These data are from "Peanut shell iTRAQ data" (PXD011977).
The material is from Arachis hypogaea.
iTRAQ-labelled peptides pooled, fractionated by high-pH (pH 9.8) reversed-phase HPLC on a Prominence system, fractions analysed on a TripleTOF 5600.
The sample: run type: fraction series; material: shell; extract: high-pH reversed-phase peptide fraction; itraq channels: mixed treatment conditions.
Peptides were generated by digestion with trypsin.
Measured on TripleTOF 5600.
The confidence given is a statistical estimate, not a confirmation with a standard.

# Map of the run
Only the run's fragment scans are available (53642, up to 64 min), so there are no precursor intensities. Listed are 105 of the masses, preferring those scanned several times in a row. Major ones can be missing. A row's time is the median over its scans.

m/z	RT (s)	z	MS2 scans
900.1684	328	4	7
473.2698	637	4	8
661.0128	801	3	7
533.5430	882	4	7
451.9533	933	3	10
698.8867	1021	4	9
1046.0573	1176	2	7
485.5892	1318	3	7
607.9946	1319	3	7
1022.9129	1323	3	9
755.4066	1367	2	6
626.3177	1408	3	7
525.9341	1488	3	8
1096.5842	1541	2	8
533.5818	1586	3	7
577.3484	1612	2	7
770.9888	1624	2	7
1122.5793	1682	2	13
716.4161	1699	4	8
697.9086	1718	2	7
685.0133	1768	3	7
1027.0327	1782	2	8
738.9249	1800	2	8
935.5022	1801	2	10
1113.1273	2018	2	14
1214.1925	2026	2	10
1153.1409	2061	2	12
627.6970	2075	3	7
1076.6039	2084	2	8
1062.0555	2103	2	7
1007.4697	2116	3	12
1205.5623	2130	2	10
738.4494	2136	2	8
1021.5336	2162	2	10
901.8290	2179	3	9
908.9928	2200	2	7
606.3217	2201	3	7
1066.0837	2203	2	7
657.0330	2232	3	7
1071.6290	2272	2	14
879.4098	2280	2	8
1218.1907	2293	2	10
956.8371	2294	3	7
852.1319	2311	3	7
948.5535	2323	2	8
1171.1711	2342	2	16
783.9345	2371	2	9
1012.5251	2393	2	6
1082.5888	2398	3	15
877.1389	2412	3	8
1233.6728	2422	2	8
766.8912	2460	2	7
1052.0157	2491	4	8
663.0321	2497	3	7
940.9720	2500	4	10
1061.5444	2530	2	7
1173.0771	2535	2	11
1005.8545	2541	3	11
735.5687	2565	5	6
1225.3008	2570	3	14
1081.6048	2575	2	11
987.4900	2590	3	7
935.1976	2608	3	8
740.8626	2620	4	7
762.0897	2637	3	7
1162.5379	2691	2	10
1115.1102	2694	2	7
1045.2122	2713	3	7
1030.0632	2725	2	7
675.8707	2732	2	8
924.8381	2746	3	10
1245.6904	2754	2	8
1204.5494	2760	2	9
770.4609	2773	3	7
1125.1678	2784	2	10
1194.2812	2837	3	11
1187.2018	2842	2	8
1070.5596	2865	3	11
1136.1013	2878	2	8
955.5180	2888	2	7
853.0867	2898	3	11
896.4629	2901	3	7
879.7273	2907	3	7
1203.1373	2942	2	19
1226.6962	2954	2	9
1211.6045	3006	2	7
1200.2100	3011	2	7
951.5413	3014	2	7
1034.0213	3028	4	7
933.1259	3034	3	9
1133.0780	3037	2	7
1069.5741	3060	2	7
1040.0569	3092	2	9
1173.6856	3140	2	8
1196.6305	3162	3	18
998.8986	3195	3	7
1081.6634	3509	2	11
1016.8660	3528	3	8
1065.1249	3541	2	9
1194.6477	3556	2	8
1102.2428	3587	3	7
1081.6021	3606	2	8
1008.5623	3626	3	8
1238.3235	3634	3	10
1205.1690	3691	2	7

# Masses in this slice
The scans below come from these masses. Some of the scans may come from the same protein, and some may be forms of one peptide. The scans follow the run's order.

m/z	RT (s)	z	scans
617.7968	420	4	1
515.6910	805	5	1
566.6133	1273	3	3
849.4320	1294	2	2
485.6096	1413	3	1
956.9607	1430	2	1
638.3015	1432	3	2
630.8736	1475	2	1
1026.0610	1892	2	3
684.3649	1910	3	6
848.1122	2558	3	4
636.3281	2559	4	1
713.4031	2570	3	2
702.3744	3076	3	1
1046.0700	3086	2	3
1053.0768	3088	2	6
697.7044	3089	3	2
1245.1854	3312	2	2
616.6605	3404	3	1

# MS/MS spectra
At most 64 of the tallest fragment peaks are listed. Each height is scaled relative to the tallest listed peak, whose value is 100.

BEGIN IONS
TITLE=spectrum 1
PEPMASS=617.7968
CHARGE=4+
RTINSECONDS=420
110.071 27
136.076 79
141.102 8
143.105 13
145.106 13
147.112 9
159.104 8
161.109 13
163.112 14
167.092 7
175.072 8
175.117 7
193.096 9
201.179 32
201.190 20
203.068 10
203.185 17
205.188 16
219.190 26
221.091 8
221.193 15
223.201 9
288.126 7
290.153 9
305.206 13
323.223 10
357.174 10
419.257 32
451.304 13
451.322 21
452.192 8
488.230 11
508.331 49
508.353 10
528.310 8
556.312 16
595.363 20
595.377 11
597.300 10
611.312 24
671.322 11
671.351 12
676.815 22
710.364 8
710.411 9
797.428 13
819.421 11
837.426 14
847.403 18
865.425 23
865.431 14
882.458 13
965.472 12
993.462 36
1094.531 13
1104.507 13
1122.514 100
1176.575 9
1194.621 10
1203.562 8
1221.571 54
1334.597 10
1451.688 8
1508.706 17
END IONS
Suggested sequence: (+304.21)-NHN(+0.98)GHQEVMVGYSDSGK(+304.21)
Posterior probability: 0.95
Other possibilities: none
From: phosphoenolpyruvate carboxylase (Ahy_A09g041379, A0A445BCL2)
Interpreted peaks:
ion	m/z
imm(H)	110.071
imm(Y)	136.076
internal GY-CO	193.096
internal GY	221.091
internal QEV	357.174
b1	419.257
y1	451.322
b6-H2O^2+	488.230
y2	508.331
a2	528.310
b2	556.312
y3	595.377
b3	671.351
b9^2+	676.815
b4-H2O	710.364
y4	710.411
y5	797.428
a5	837.426
b5-H2O	847.403
b5	865.425
b6	993.462
b7-H2O	1104.507
b7	1122.514
b8-H2O	1203.562
b8	1221.571
b9-H2O	1334.597
b10	1451.688
b11	1508.706

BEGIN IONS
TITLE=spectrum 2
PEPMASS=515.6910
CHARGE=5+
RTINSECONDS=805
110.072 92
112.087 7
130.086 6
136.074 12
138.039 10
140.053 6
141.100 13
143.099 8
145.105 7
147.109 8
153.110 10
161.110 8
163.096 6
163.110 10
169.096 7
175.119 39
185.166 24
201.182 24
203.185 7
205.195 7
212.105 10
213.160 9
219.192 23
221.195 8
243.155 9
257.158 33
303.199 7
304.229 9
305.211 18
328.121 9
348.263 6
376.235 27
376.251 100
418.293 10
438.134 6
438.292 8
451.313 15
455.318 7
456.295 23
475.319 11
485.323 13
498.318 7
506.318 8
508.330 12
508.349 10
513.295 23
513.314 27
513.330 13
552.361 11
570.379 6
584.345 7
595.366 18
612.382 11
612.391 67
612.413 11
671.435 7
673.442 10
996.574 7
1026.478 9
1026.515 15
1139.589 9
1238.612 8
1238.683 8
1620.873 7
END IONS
Suggested sequence: (+304.21)-AHVIVIGATNRPNSIDPALRR
Posterior probability: 0.90
Other possibilities: none
From: Cell division cycle protein 48 (Ahy_A06g028577, A0A445CRD7)
Interpreted peaks:
ion	m/z
imm(H)	110.072
imm(R-NH3)	112.087
internal PA	169.096
y1	175.119
internal VI-CO	185.166
internal PN	212.105
internal VI	213.160
b2^2+	257.158
whole tag	305.211
b1	376.251
a2	485.323
y4-NH3	498.318
b2	513.314
y5-NH3	595.366
b3	612.382
y5	612.391
y15-NH3	1620.873

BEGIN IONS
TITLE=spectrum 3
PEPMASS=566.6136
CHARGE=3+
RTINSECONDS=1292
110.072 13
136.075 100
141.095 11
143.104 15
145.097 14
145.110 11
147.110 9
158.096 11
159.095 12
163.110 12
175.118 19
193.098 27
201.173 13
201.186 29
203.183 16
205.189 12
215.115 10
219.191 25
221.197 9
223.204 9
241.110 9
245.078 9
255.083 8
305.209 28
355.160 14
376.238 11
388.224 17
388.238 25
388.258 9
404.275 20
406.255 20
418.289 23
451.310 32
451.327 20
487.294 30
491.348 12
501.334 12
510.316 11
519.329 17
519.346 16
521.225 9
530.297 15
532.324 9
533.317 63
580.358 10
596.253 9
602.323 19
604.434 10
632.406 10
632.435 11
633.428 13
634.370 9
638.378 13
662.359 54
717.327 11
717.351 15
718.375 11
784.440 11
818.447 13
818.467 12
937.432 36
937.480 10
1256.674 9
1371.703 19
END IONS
Suggested sequence: (+304.21)-LDEVGYDDVGGVR
Posterior probability: 0.99
Other possibilities: none
From: Cell division cycle protein 48 (Ahy_A06g028577, A0A445CRD7)
Interpreted peaks:
ion	m/z
imm(Y)	136.075
y1-NH3	158.096
y1	175.118
whole tag	305.209
y4	388.224
b1	418.289
y5	487.294
b2	533.317
y6	602.323
a3	634.370
b3	662.359
y7	717.351
b5	818.447
y9	937.432

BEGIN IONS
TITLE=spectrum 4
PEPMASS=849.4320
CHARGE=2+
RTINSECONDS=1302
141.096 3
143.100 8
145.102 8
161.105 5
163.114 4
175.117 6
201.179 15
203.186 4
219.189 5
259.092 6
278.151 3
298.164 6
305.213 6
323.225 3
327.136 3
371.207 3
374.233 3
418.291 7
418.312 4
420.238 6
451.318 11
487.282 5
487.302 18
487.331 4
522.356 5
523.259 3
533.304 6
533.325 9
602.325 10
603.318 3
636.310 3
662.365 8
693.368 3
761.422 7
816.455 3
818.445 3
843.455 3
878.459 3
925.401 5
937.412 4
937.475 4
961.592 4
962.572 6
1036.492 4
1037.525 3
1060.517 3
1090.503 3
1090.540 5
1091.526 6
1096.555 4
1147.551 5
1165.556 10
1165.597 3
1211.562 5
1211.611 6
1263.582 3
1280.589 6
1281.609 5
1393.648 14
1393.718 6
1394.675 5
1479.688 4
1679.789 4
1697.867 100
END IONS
The same neutral mass as scan 3, in a different charge state and at about the same time. The peaks in common include scan 3's b1, b2, b3, b5, y1, y5 and y6.
Suggested sequence: (+304.21)-LDEVGYDDVGGVR
Posterior probability: 0.99
Other possibilities: none
From: Cell division cycle protein 48 (Ahy_A06g028577, A0A445CRD7)
Interpreted peaks:
ion	m/z
y1	175.117
whole tag	305.213
y4-NH3	371.207
b1	418.291
y5	487.302
b2	533.325
y6	602.325
b3	662.365
b4	761.422
b5	818.445
y10	1036.492
b7	1096.555
y11-H2O	1147.551
y11	1165.556
b8	1211.562
y12	1280.589
p	1697.867

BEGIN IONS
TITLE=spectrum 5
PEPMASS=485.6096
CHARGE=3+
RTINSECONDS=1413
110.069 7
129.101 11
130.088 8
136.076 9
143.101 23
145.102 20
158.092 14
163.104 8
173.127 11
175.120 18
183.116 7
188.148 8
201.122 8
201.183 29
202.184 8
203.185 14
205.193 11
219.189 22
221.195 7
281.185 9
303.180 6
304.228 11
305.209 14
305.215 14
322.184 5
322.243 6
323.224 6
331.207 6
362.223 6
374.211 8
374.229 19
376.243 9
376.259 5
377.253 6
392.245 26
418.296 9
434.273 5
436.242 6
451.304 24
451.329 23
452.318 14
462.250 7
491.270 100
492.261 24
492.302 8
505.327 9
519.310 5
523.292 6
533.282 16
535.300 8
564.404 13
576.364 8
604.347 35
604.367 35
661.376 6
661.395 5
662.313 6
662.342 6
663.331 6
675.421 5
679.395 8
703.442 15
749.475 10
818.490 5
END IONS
Suggested sequence: (+304.21)-SLSSPLPFFR
Posterior probability: 0.90
Other possibilities: none
From: Uncharacterized protein (Ahy_B06g085359, A0A444YU92)
Interpreted peaks:
ion	m/z
y1-NH3	158.092
y1	175.120
whole tag	305.215
y2	322.184
b1	392.245
b2	505.327
y9-H2O^2+	523.292
b4-H2O	661.376
b4	679.395

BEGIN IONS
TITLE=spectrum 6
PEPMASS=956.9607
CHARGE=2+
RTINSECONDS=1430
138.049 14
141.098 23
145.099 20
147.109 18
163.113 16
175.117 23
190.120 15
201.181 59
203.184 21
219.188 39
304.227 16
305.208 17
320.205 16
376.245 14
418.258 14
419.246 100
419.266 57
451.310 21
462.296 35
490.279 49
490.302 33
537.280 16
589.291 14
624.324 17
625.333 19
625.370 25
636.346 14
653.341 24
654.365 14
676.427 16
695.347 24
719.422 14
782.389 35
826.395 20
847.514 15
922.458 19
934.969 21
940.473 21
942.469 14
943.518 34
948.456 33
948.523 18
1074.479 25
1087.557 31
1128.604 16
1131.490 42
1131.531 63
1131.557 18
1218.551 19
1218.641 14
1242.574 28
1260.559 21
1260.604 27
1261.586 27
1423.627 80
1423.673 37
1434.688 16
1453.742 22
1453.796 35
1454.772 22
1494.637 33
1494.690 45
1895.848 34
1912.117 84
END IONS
Suggested sequence: (+304.21)-NAYEGTFMASGGFTR
Posterior probability: 0.99
Other possibilities: none
From: NADH:flavin oxidoreductase/NADH oxidase N-terminal domain-containing protein (Ahy_Scaffold9g108598, A0A444WMX5)
Interpreted peaks:
ion	m/z
y1	175.117
a2	462.296
b2	490.302
y5	537.280
a3	625.370
y7	695.347
b4	782.389
y8	826.395
b6-H2O	922.458
b6	940.473
p-NH3^2+	948.456
b7	1087.557
y11	1131.531
y12-H2O	1242.574
y12	1260.559
y13	1423.627
y14	1494.690

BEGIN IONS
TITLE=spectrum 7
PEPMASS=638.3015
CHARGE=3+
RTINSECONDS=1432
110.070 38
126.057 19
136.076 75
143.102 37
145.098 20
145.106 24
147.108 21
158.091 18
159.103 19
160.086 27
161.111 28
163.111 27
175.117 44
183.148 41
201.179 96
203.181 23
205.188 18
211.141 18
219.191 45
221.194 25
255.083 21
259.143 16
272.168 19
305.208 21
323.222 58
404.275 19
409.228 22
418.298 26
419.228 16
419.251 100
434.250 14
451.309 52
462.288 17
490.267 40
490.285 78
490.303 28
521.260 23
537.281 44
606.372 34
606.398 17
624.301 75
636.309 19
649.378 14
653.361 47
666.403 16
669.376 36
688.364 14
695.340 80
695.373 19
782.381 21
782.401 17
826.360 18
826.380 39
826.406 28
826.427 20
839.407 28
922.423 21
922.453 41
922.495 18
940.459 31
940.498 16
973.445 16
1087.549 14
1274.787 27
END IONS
The same neutral mass as scan 6, at another charge and at about the same time. The peaks in common include that scan's b4, b6, b7, y1, y5, y7 and y8.
Suggested sequence: (+304.21)-NAYEGTFMASGGFTR
Posterior probability: 0.99
Other possibilities: none
From: NADH:flavin oxidoreductase/NADH oxidase N-terminal domain-containing protein (Ahy_Scaffold9g108598, A0A444WMX5)
Interpreted peaks:
ion	m/z
imm(Y)	136.076
y1-NH3	158.091
y1	175.117
y2-NH3	259.143
whole tag	305.208
b1	419.251
a2	462.288
b2	490.285
y5	537.281
y6	624.301
b3	653.361
y7	695.340
b4	782.401
y8	826.380
b5	839.407
b6-H2O	922.453
b6	940.459
y9	973.445
b7	1087.549

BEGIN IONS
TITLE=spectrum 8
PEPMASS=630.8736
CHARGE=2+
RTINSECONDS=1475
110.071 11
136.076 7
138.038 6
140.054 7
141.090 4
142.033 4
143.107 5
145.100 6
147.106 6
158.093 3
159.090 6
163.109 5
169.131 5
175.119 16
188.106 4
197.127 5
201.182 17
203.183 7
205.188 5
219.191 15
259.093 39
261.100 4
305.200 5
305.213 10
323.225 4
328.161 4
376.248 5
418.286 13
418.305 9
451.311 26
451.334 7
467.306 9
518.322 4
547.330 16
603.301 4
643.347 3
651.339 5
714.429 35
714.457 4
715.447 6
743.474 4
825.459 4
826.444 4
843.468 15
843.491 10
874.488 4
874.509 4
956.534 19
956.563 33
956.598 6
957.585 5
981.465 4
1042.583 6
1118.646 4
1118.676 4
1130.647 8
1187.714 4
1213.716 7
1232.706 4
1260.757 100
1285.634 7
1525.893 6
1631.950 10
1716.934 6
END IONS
Suggested sequence: (+304.21)-IEPVMVLR
Posterior probability: 0.99
Other possibilities: none
From: S1 motif domain-containing protein (Ahy_A10g049933, A0A445B891)
Interpreted peaks:
ion	m/z
y1-NH3	158.093
y1	175.119
whole tag	305.213
b1	418.305
y4	518.322
b2	547.330
y6	714.429
b4	743.474
y7-H2O	825.459
y7-NH3	826.444
y7	843.468
b5	874.509

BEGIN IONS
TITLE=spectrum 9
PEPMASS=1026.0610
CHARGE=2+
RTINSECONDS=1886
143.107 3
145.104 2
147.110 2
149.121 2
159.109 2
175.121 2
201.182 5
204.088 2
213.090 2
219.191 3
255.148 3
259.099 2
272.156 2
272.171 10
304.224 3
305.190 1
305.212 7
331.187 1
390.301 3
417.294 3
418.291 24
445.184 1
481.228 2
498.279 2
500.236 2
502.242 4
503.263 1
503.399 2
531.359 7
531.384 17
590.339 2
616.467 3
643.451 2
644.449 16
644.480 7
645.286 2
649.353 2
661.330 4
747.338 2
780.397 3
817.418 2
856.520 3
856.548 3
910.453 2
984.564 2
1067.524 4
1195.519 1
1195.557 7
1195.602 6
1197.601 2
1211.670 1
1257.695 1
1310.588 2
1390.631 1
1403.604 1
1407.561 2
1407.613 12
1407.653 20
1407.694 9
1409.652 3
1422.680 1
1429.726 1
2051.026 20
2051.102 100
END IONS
Suggested sequence: (+304.21)-ILLPDQSYGVYPEPR
Posterior probability: 0.99
Other possibilities: none
From: NADH:flavin oxidoreductase/NADH oxidase N-terminal domain-containing protein (Ahy_Scaffold9g108598, A0A444WMX5)
Interpreted peaks:
ion	m/z
y1	175.121
y2-NH3	255.148
y2	272.171
whole tag	305.212
a1	390.301
b1	418.291
b2	531.384
a3	616.467
y5	661.330
y7	817.418
b5	856.548
y9	1067.524
y10	1195.557
y11	1310.588
y12-NH3	1390.631
y12	1407.653
p	2051.102

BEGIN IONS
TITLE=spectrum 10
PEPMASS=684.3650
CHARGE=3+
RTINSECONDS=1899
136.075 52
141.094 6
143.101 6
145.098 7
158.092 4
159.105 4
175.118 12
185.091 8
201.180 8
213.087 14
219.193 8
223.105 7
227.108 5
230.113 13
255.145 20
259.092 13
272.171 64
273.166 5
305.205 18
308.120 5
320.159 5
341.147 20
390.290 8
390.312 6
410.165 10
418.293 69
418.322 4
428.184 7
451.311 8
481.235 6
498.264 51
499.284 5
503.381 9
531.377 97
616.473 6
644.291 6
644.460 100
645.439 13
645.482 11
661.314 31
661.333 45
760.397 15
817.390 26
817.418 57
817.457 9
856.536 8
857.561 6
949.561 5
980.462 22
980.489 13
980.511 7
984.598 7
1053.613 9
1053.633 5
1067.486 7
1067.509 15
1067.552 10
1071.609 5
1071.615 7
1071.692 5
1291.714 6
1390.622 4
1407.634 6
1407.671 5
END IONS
The same neutral mass as scan 9, at another charge and at about the same time. Recurring here: that scan's b1, b2, b5, y1, y2, y5, y7 and y9.
Suggested sequence: (+304.21)-ILLPDQSYGVYPEPR
Posterior probability: 0.99
Other possibilities: none
From: NADH:flavin oxidoreductase/NADH oxidase N-terminal domain-containing protein (Ahy_Scaffold9g108598, A0A444WMX5)
Interpreted peaks:
ion	m/z
imm(Y)	136.075
y1-NH3	158.092
y1	175.118
internal PD-CO	185.091
internal PD	213.087
y2-NH3	255.145
y2	272.171
internal SYG	308.120
internal YGV	320.159
b1	418.293
y4-NH3	481.235
y4	498.264
a2	503.381
b2	531.377
a3	616.473
b3	644.460
y5	661.333
y6	760.397
y7	817.418
b5	856.536
y8	980.489
b6	984.598
b7-H2O	1053.633
y9	1067.509
b7	1071.615
b9	1291.714
y12-NH3	1390.622

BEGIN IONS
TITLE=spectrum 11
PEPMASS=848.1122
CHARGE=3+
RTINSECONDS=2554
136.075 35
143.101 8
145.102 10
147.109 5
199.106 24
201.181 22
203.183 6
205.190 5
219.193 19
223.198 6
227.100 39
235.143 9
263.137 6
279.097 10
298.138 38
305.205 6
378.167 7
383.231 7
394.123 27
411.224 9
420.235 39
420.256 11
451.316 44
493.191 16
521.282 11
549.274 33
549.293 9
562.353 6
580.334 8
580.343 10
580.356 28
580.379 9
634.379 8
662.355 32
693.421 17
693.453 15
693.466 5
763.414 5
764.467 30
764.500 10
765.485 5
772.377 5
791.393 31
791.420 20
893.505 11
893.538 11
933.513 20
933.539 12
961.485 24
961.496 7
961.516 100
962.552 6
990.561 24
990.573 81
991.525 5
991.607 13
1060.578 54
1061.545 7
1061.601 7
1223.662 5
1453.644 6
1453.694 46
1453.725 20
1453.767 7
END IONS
Suggested sequence: (+304.21)-DELEGIVYDDVPEALEK(+304.21)
Posterior probability: 0.99
Other possibilities: none
From: Probable bifunctional methylthioribulose-1-phosphate dehydratase/enolase-phosphatase E1 (Ahy_B08g092587, A0A444Y4A9)
Interpreted peaks:
ion	m/z
imm(Y)	136.075
internal PE-CO	199.106
internal PE	227.100
internal VY-CO	235.143
internal VY	263.137
internal YD	279.097
internal PEA	298.138
internal VYD	378.167
internal YDD	394.123
internal PEAL	411.224
b1	420.235
y1	451.316
internal VYDD	493.191
a2	521.282
b2	549.274
y2-H2O	562.353
y2	580.356
a3	634.379
b3	662.355
y3	693.453
a4	763.414
y4	764.467
b4	791.420
y5	893.538
a6	933.513
b6	961.516
y6	990.573
b7	1060.578
b8	1223.662
b10	1453.694

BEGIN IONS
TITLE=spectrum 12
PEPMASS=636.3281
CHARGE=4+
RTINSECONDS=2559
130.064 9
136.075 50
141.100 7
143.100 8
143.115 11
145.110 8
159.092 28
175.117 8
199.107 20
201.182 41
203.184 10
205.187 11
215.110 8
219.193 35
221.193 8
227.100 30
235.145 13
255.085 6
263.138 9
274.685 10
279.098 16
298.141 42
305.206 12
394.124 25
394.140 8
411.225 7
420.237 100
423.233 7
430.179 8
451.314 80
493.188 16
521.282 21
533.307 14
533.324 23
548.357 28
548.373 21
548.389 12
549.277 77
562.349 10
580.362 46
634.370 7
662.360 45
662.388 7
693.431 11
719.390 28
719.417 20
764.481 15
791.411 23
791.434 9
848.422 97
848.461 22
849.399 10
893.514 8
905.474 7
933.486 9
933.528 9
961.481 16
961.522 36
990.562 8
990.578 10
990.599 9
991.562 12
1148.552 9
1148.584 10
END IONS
Same neutral mass as scan 11, at another charge and at about the same time. Recurring here: scan 11's b2, b3, b4, b6, y1, y2, y4 and y6.
Suggested sequence: (+304.21)-DELEGIVYDDVPEALEK(+304.21)
Posterior probability: 0.99
Other possibilities: none
From: Probable bifunctional methylthioribulose-1-phosphate dehydratase/enolase-phosphatase E1 (Ahy_B08g092587, A0A444Y4A9)
Interpreted peaks:
ion	m/z
imm(Y)	136.075
internal PE-CO	199.107
internal PE	227.100
internal VY-CO	235.145
internal VY	263.138
internal YD	279.098
internal YDD	394.124
b1	420.237
y1	451.314
internal VYDD	493.188
a2	521.282
b2	549.277
y2-H2O	562.349
y2	580.362
a3	634.370
b3	662.360
y3	693.431
y4	764.481
b4	791.411
b5	848.422
y5	893.514
b6	961.522
y6	990.578

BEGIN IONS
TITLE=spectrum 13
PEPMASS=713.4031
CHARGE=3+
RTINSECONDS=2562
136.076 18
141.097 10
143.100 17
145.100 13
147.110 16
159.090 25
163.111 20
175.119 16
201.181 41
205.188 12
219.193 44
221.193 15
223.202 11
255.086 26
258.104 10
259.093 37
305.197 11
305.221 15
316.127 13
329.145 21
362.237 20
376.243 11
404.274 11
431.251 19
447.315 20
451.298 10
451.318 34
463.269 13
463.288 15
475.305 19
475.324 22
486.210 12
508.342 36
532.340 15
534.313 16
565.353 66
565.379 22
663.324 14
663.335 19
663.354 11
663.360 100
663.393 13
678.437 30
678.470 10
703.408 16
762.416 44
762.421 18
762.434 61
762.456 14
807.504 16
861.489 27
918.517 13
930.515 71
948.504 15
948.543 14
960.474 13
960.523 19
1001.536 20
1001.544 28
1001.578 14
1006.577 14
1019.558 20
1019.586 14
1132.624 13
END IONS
Suggested sequence: (+304.21)-ALEMRNLAAEK(+304.21)QR
Posterior probability: 0.90
Other possibilities: none
From: Coatomer WD associated region domain-containing protein (Ahy_B08g093042, A0A444Y559)
Interpreted peaks:
ion	m/z
y1	175.119
b1	376.243
b11^2+	918.517
b6-H2O	1001.544
y6	1006.577
b7	1132.624

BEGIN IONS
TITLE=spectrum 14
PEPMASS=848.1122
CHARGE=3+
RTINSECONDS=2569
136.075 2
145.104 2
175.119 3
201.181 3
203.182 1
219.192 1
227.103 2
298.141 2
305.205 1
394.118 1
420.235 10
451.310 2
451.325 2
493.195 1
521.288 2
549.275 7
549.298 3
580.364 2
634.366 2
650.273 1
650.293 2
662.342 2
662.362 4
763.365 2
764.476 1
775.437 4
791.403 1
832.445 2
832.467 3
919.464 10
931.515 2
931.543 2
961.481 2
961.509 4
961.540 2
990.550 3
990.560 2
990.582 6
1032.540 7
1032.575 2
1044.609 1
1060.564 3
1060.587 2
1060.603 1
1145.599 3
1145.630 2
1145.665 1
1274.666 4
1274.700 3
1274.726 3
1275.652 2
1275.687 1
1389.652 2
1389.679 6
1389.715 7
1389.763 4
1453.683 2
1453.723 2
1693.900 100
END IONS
Same precursor as scan 11 and at about the same time. Recurring here: that scan's b4, b6, b7, b10, y1, y2, y4 and y6.
Suggested sequence: (+304.21)-DELEGIVYDDVPEALEK(+304.21)
Posterior probability: 0.99
Other possibilities: none
From: Probable bifunctional methylthioribulose-1-phosphate dehydratase/enolase-phosphatase E1 (Ahy_B08g092587, A0A444Y4A9)
Interpreted peaks:
ion	m/z
imm(Y)	136.075
b1	420.235
y1	451.325
a2	521.288
b2	549.275
y2	580.364
a3	634.366
b3	662.362
y4	764.476
b4	791.403
b6	961.509
y6	990.582
a7	1032.575
b7	1060.587
b10	1453.683
Probably co-isolated: (+304.21)-DEILGVIGGMTER (2+), giving y1 175.119, y6 650.293, b5 832.467, y9 919.464, y10 1032.540, y11 1145.630, y12 1274.666

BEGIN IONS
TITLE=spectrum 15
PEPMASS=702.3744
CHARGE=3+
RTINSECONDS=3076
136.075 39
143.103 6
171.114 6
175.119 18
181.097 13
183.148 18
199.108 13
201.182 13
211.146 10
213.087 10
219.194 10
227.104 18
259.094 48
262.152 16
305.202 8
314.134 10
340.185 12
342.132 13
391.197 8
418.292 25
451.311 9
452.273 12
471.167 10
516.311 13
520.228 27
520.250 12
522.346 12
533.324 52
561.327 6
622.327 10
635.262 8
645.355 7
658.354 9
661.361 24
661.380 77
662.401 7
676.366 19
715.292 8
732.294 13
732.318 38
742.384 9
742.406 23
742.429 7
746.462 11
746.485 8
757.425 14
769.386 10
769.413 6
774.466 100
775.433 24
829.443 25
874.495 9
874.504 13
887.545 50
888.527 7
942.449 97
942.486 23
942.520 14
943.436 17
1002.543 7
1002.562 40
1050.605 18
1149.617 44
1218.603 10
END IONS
Suggested sequence: (+304.21)-LDQLIYIPLPDEESR
Posterior probability: 0.99
Other possibilities: none
From: a variant or close relative of Cell division cycle protein 48 (Ahy_A06g028577, A0A445CRD7)
Interpreted peaks:
ion	m/z
imm(Y)	136.075
y1	175.119
internal IP-CO	183.148
internal IP	211.146
internal PD	213.087
internal EE	259.094
y2	262.152
internal PDE	342.132
y3	391.197
b1	418.292
y4	520.228
b2	533.324
y5	635.262
b3	661.380
y6-NH3	715.292
y6	732.318
b4-NH3	757.425
b4	774.466
b5	887.545
y8	942.449
b6	1050.605
y10	1218.603
Probably co-isolated: (+304.21)-FHSVVQFMPTVSTVLSPEIVER (4+), giving y4 516.311, y5 645.355, b3 676.366, y6 742.406, b4 775.433, y7 829.443, b5 874.504, y8 942.520, b6 1002.562

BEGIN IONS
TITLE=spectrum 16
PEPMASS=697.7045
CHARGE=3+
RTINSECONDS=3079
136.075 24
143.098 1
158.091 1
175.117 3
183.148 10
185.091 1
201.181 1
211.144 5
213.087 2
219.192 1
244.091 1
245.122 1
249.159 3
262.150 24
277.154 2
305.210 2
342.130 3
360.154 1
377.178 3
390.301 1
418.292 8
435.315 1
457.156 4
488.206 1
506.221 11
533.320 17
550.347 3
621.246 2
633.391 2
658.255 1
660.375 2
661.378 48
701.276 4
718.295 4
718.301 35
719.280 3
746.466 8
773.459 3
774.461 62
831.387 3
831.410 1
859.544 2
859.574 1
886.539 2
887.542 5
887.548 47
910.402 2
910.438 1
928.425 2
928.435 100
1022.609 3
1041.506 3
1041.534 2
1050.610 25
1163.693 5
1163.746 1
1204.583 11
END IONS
Suggested sequence: (+304.21)-LDQLIYIPLPDEDSR
Posterior probability: 0.99
Other possibilities: none
From: Cell division cycle protein 48 (Ahy_A06g028577, A0A445CRD7)
Interpreted peaks:
ion	m/z
imm(Y)	136.075
y1-NH3	158.091
y1	175.117
internal IP-CO	183.148
internal PD-CO	185.091
internal IP	211.144
internal PD	213.087
internal DQ	244.091
y2-NH3	245.122
internal IY-CO	249.159
y2	262.150
internal IY	277.154
whole tag	305.210
internal PDE	342.130
y3-NH3	360.154
y3	377.178
a1	390.301
b1	418.292
internal PDED	457.156
y4-H2O	488.206
y4	506.221
b2	533.320
y5	621.246
a3	633.391
b3	661.378
y6-NH3	701.276
y6	718.301
a4	746.466
b4	774.461
y7	831.387
b5	887.548
y8-H2O	910.438
y8	928.435
y9	1041.534
b6	1050.610
b7	1163.693
y10	1204.583

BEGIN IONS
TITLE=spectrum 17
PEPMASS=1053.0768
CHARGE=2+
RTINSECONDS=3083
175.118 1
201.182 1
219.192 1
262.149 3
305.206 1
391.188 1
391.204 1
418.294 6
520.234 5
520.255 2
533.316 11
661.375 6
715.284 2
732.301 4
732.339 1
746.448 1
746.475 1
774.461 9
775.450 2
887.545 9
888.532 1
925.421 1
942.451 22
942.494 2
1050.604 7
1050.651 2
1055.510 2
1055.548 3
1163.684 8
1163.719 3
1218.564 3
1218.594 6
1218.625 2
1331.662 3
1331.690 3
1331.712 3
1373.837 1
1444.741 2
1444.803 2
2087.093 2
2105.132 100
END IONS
Same neutral mass as scan 15, at another charge and at about the same time. The peaks in common include that scan's b6, y1, y2, y3, y4, y6, y8 and y10.
Suggested sequence: (+304.21)-LDQLIYIPLPDEESR
Posterior probability: 0.99
Other possibilities: none
From: a variant or close relative of Cell division cycle protein 48 (Ahy_A06g028577, A0A445CRD7)
Interpreted peaks:
ion	m/z
y1	175.118
y2	262.149
y3	391.188
b1	418.294
y4	520.234
b2	533.316
b3	661.375
y6-NH3	715.284
y6	732.301
b4	774.461
b5	887.545
y8-NH3	925.421
y8	942.451
b6	1050.604
y9	1055.548
b7	1163.684
y10	1218.594
y11	1331.690
b9	1373.837
y12	1444.741
p	2105.132

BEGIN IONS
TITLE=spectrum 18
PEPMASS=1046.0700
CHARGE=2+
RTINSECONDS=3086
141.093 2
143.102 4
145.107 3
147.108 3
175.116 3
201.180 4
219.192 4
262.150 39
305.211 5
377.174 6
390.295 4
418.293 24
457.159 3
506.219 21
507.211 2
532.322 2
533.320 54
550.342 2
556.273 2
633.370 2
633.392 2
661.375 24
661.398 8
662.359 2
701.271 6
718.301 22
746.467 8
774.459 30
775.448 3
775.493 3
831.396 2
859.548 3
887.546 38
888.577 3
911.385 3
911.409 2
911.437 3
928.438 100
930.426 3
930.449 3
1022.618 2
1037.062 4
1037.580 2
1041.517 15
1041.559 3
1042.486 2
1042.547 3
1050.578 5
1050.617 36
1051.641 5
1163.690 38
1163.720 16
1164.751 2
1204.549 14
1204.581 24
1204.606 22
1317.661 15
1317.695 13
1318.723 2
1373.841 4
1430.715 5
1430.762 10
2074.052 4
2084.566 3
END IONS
Same neutral mass as scan 16, in a different charge state and at about the same time. The peaks in common include scan 16's y2, y3, y4, y6, y7, y8, y9 and y10.
Suggested sequence: (+304.21)-LDQLIYIPLPDEDSR
Posterior probability: 0.99
Other possibilities: none
From: Cell division cycle protein 48 (Ahy_A06g028577, A0A445CRD7)
Interpreted peaks:
ion	m/z
y1	175.116
y2	262.150
whole tag	305.211
y3	377.174
a1	390.295
b1	418.293
y4	506.219
b2	533.320
a3	633.392
b3	661.375
y6-NH3	701.271
y6	718.301
a4	746.467
b4	774.459
y7	831.396
a5	859.548
b5	887.546
y8-NH3	911.409
y8	928.438
a6	1022.618
p-H2O^2+	1037.062
y9	1041.517
b6	1050.617
b7	1163.690
y10	1204.581
y11	1317.661
b9	1373.841
y12	1430.762

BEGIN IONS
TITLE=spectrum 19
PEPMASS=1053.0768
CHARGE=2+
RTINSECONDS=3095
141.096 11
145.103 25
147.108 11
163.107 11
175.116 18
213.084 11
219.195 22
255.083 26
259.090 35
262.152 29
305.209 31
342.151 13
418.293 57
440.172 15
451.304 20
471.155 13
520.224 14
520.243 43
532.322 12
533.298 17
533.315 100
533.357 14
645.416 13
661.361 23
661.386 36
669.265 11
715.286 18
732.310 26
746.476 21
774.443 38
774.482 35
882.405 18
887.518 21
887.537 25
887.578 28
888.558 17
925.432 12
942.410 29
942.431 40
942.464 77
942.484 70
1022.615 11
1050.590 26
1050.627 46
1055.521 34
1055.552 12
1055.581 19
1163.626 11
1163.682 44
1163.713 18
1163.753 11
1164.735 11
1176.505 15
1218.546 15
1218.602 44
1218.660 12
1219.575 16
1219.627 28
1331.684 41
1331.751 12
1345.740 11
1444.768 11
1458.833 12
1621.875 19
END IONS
Same precursor as scan 17 and at about the same time. Shared peaks include that scan's y2, y4, y6, y8, y9, y10, y11 and y12.
Suggested sequence: (+304.21)-LDQLIYIPLPDEESR
Posterior probability: 0.99
Other possibilities: none
From: a variant or close relative of Cell division cycle protein 48 (Ahy_A06g028577, A0A445CRD7)
Interpreted peaks:
ion	m/z
y1	175.116
y2	262.152
b1	418.293
y4	520.243
b2	533.315
b3	661.386
y6-NH3	715.286
y6	732.310
b5	887.537
y8-NH3	925.432
y8	942.464
a6	1022.615
b6	1050.627
y9	1055.552
b7	1163.713
y10	1218.602
y11	1331.684
y12	1444.768

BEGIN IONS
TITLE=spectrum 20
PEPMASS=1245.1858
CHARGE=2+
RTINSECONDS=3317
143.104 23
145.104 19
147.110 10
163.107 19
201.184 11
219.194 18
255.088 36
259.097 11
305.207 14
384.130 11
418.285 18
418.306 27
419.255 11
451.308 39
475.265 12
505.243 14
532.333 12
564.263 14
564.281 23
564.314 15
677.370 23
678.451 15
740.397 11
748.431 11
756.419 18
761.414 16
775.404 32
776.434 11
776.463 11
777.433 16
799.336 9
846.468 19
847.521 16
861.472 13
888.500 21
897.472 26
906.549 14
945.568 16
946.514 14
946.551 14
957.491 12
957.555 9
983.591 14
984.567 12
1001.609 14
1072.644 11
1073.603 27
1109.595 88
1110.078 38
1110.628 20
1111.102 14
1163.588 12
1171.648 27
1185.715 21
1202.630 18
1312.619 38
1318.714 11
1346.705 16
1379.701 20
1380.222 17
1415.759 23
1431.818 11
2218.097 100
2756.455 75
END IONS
Suggested sequence: (+304.21)-SGDLVAVQMILTSNPLAVNSR
Posterior probability: 0.90
Other possibilities: none
From: Uncharacterized protein (Ahy_Scaffold1g107333, A0A444WVE0)
Interpreted peaks:
ion	m/z
y4	475.265
b4	677.370
b5	776.434
b7	946.551
y11	1171.648
b10	1318.714
y13	1415.759
b11	1431.818

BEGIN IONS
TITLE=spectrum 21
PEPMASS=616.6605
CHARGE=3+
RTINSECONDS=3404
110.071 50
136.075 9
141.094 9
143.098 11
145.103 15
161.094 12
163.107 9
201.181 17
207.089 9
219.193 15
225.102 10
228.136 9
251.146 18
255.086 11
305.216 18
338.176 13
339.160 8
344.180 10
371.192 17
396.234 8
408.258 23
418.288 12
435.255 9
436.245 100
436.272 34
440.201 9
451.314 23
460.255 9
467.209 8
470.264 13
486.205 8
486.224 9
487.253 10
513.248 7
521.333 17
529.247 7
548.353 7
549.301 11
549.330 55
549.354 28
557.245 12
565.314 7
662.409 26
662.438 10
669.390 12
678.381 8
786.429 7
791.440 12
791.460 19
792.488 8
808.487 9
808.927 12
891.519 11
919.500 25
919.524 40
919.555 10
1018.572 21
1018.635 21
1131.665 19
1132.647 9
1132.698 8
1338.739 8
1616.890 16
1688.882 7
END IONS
Suggested sequence: (+304.21)-MILEQVLHSFNAAA
Posterior probability: 0.99
Other possibilities: none
From: PsbP C-terminal domain-containing protein (Ahy_B05g074666, A0A444YZG5)
Interpreted peaks:
ion	m/z
imm(H)	110.071
y2	161.094
internal LH	251.146
internal LEQ	371.192
a1	408.258
b1	436.245
internal HSFN	486.205
a2	521.333
b2	549.330
b3	662.409
b9-H2O^2+	669.390
b9^2+	678.381
b4	791.460
b11^2+	808.927
a5	891.519
b5	919.524
b6	1018.572
b7	1131.665
b9-NH3	1338.739
b11	1616.890

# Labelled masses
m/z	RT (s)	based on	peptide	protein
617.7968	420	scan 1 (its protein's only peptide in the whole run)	(+304.21)-NHN(+0.98)GHQEVMVGYSDSGK(+304.21)	phosphoenolpyruvate carboxylase (A0A445BCL2) (rests on one peptide)
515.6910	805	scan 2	(+304.21)-AHVIVIGATNRPNSIDPALRR	Cell division cycle protein 48 (A0A445CRD7)
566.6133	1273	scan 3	(+304.21)-LDEVGYDDVGGVR	Cell division cycle protein 48 (A0A445CRD7)
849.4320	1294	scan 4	(+304.21)-LDEVGYDDVGGVR	Cell division cycle protein 48 (A0A445CRD7)
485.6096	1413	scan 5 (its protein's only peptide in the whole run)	(+304.21)-SLSSPLPFFR	Uncharacterized protein (A0A444YU92) (rests on one peptide)
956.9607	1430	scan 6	(+304.21)-NAYEGTFMASGGFTR	NADH:flavin oxidoreductase/NADH oxidase N-terminal domain-containing protein (A0A444WMX5)
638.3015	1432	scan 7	(+304.21)-NAYEGTFMASGGFTR	NADH:flavin oxidoreductase/NADH oxidase N-terminal domain-containing protein (A0A444WMX5)
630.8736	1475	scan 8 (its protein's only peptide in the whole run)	(+304.21)-IEPVMVLR	S1 motif domain-containing protein (A0A445B891) (rests on one peptide)
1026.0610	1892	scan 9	(+304.21)-ILLPDQSYGVYPEPR	NADH:flavin oxidoreductase/NADH oxidase N-terminal domain-containing protein (A0A444WMX5)
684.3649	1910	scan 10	(+304.21)-ILLPDQSYGVYPEPR	NADH:flavin oxidoreductase/NADH oxidase N-terminal domain-containing protein (A0A444WMX5)
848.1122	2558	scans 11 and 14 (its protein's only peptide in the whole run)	(+304.21)-DELEGIVYDDVPEALEK(+304.21)	Probable bifunctional methylthioribulose-1-phosphate dehydratase/enolase-phosphatase E1 (A0A444Y4A9) (rests on one peptide)
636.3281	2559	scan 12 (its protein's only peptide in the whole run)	(+304.21)-DELEGIVYDDVPEALEK(+304.21)	Probable bifunctional methylthioribulose-1-phosphate dehydratase/enolase-phosphatase E1 (A0A444Y4A9) (rests on one peptide)
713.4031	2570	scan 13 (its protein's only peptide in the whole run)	(+304.21)-ALEMRNLAAEK(+304.21)QR	Coatomer WD associated region domain-containing protein (A0A444Y559) (rests on one peptide)
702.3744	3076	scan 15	(+304.21)-LDQLIYIPLPDEESR	a variant or close relative of Cell division cycle protein 48 (A0A445CRD7)
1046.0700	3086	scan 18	(+304.21)-LDQLIYIPLPDEDSR	Cell division cycle protein 48 (A0A445CRD7)
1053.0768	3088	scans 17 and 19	(+304.21)-LDQLIYIPLPDEESR	a variant or close relative of Cell division cycle protein 48 (A0A445CRD7)
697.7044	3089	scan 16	(+304.21)-LDQLIYIPLPDEDSR	Cell division cycle protein 48 (A0A445CRD7)
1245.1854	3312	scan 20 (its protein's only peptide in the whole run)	(+304.21)-SGDLVAVQMILTSNPLAVNSR	Uncharacterized protein (A0A444WVE0) (rests on one peptide)
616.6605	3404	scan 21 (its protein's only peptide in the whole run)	(+304.21)-MILEQVLHSFNAAA	PsbP C-terminal domain-containing protein (A0A444YZG5) (rests on one peptide)

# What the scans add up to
- Scans 2, 3, 4, 15, 16, 17, 18 and 19: 4 peptides of Cell division cycle protein 48 (Ahy_A06g028577, A0A445CRD7) or of its close relatives.
- Scans 6, 7, 9 and 10: 2 peptides of NADH:flavin oxidoreductase/NADH oxidase N-terminal domain-containing protein (Ahy_Scaffold9g108598, A0A444WMX5). These scans cover residues 184-198 and 355-369 of its 439 residues.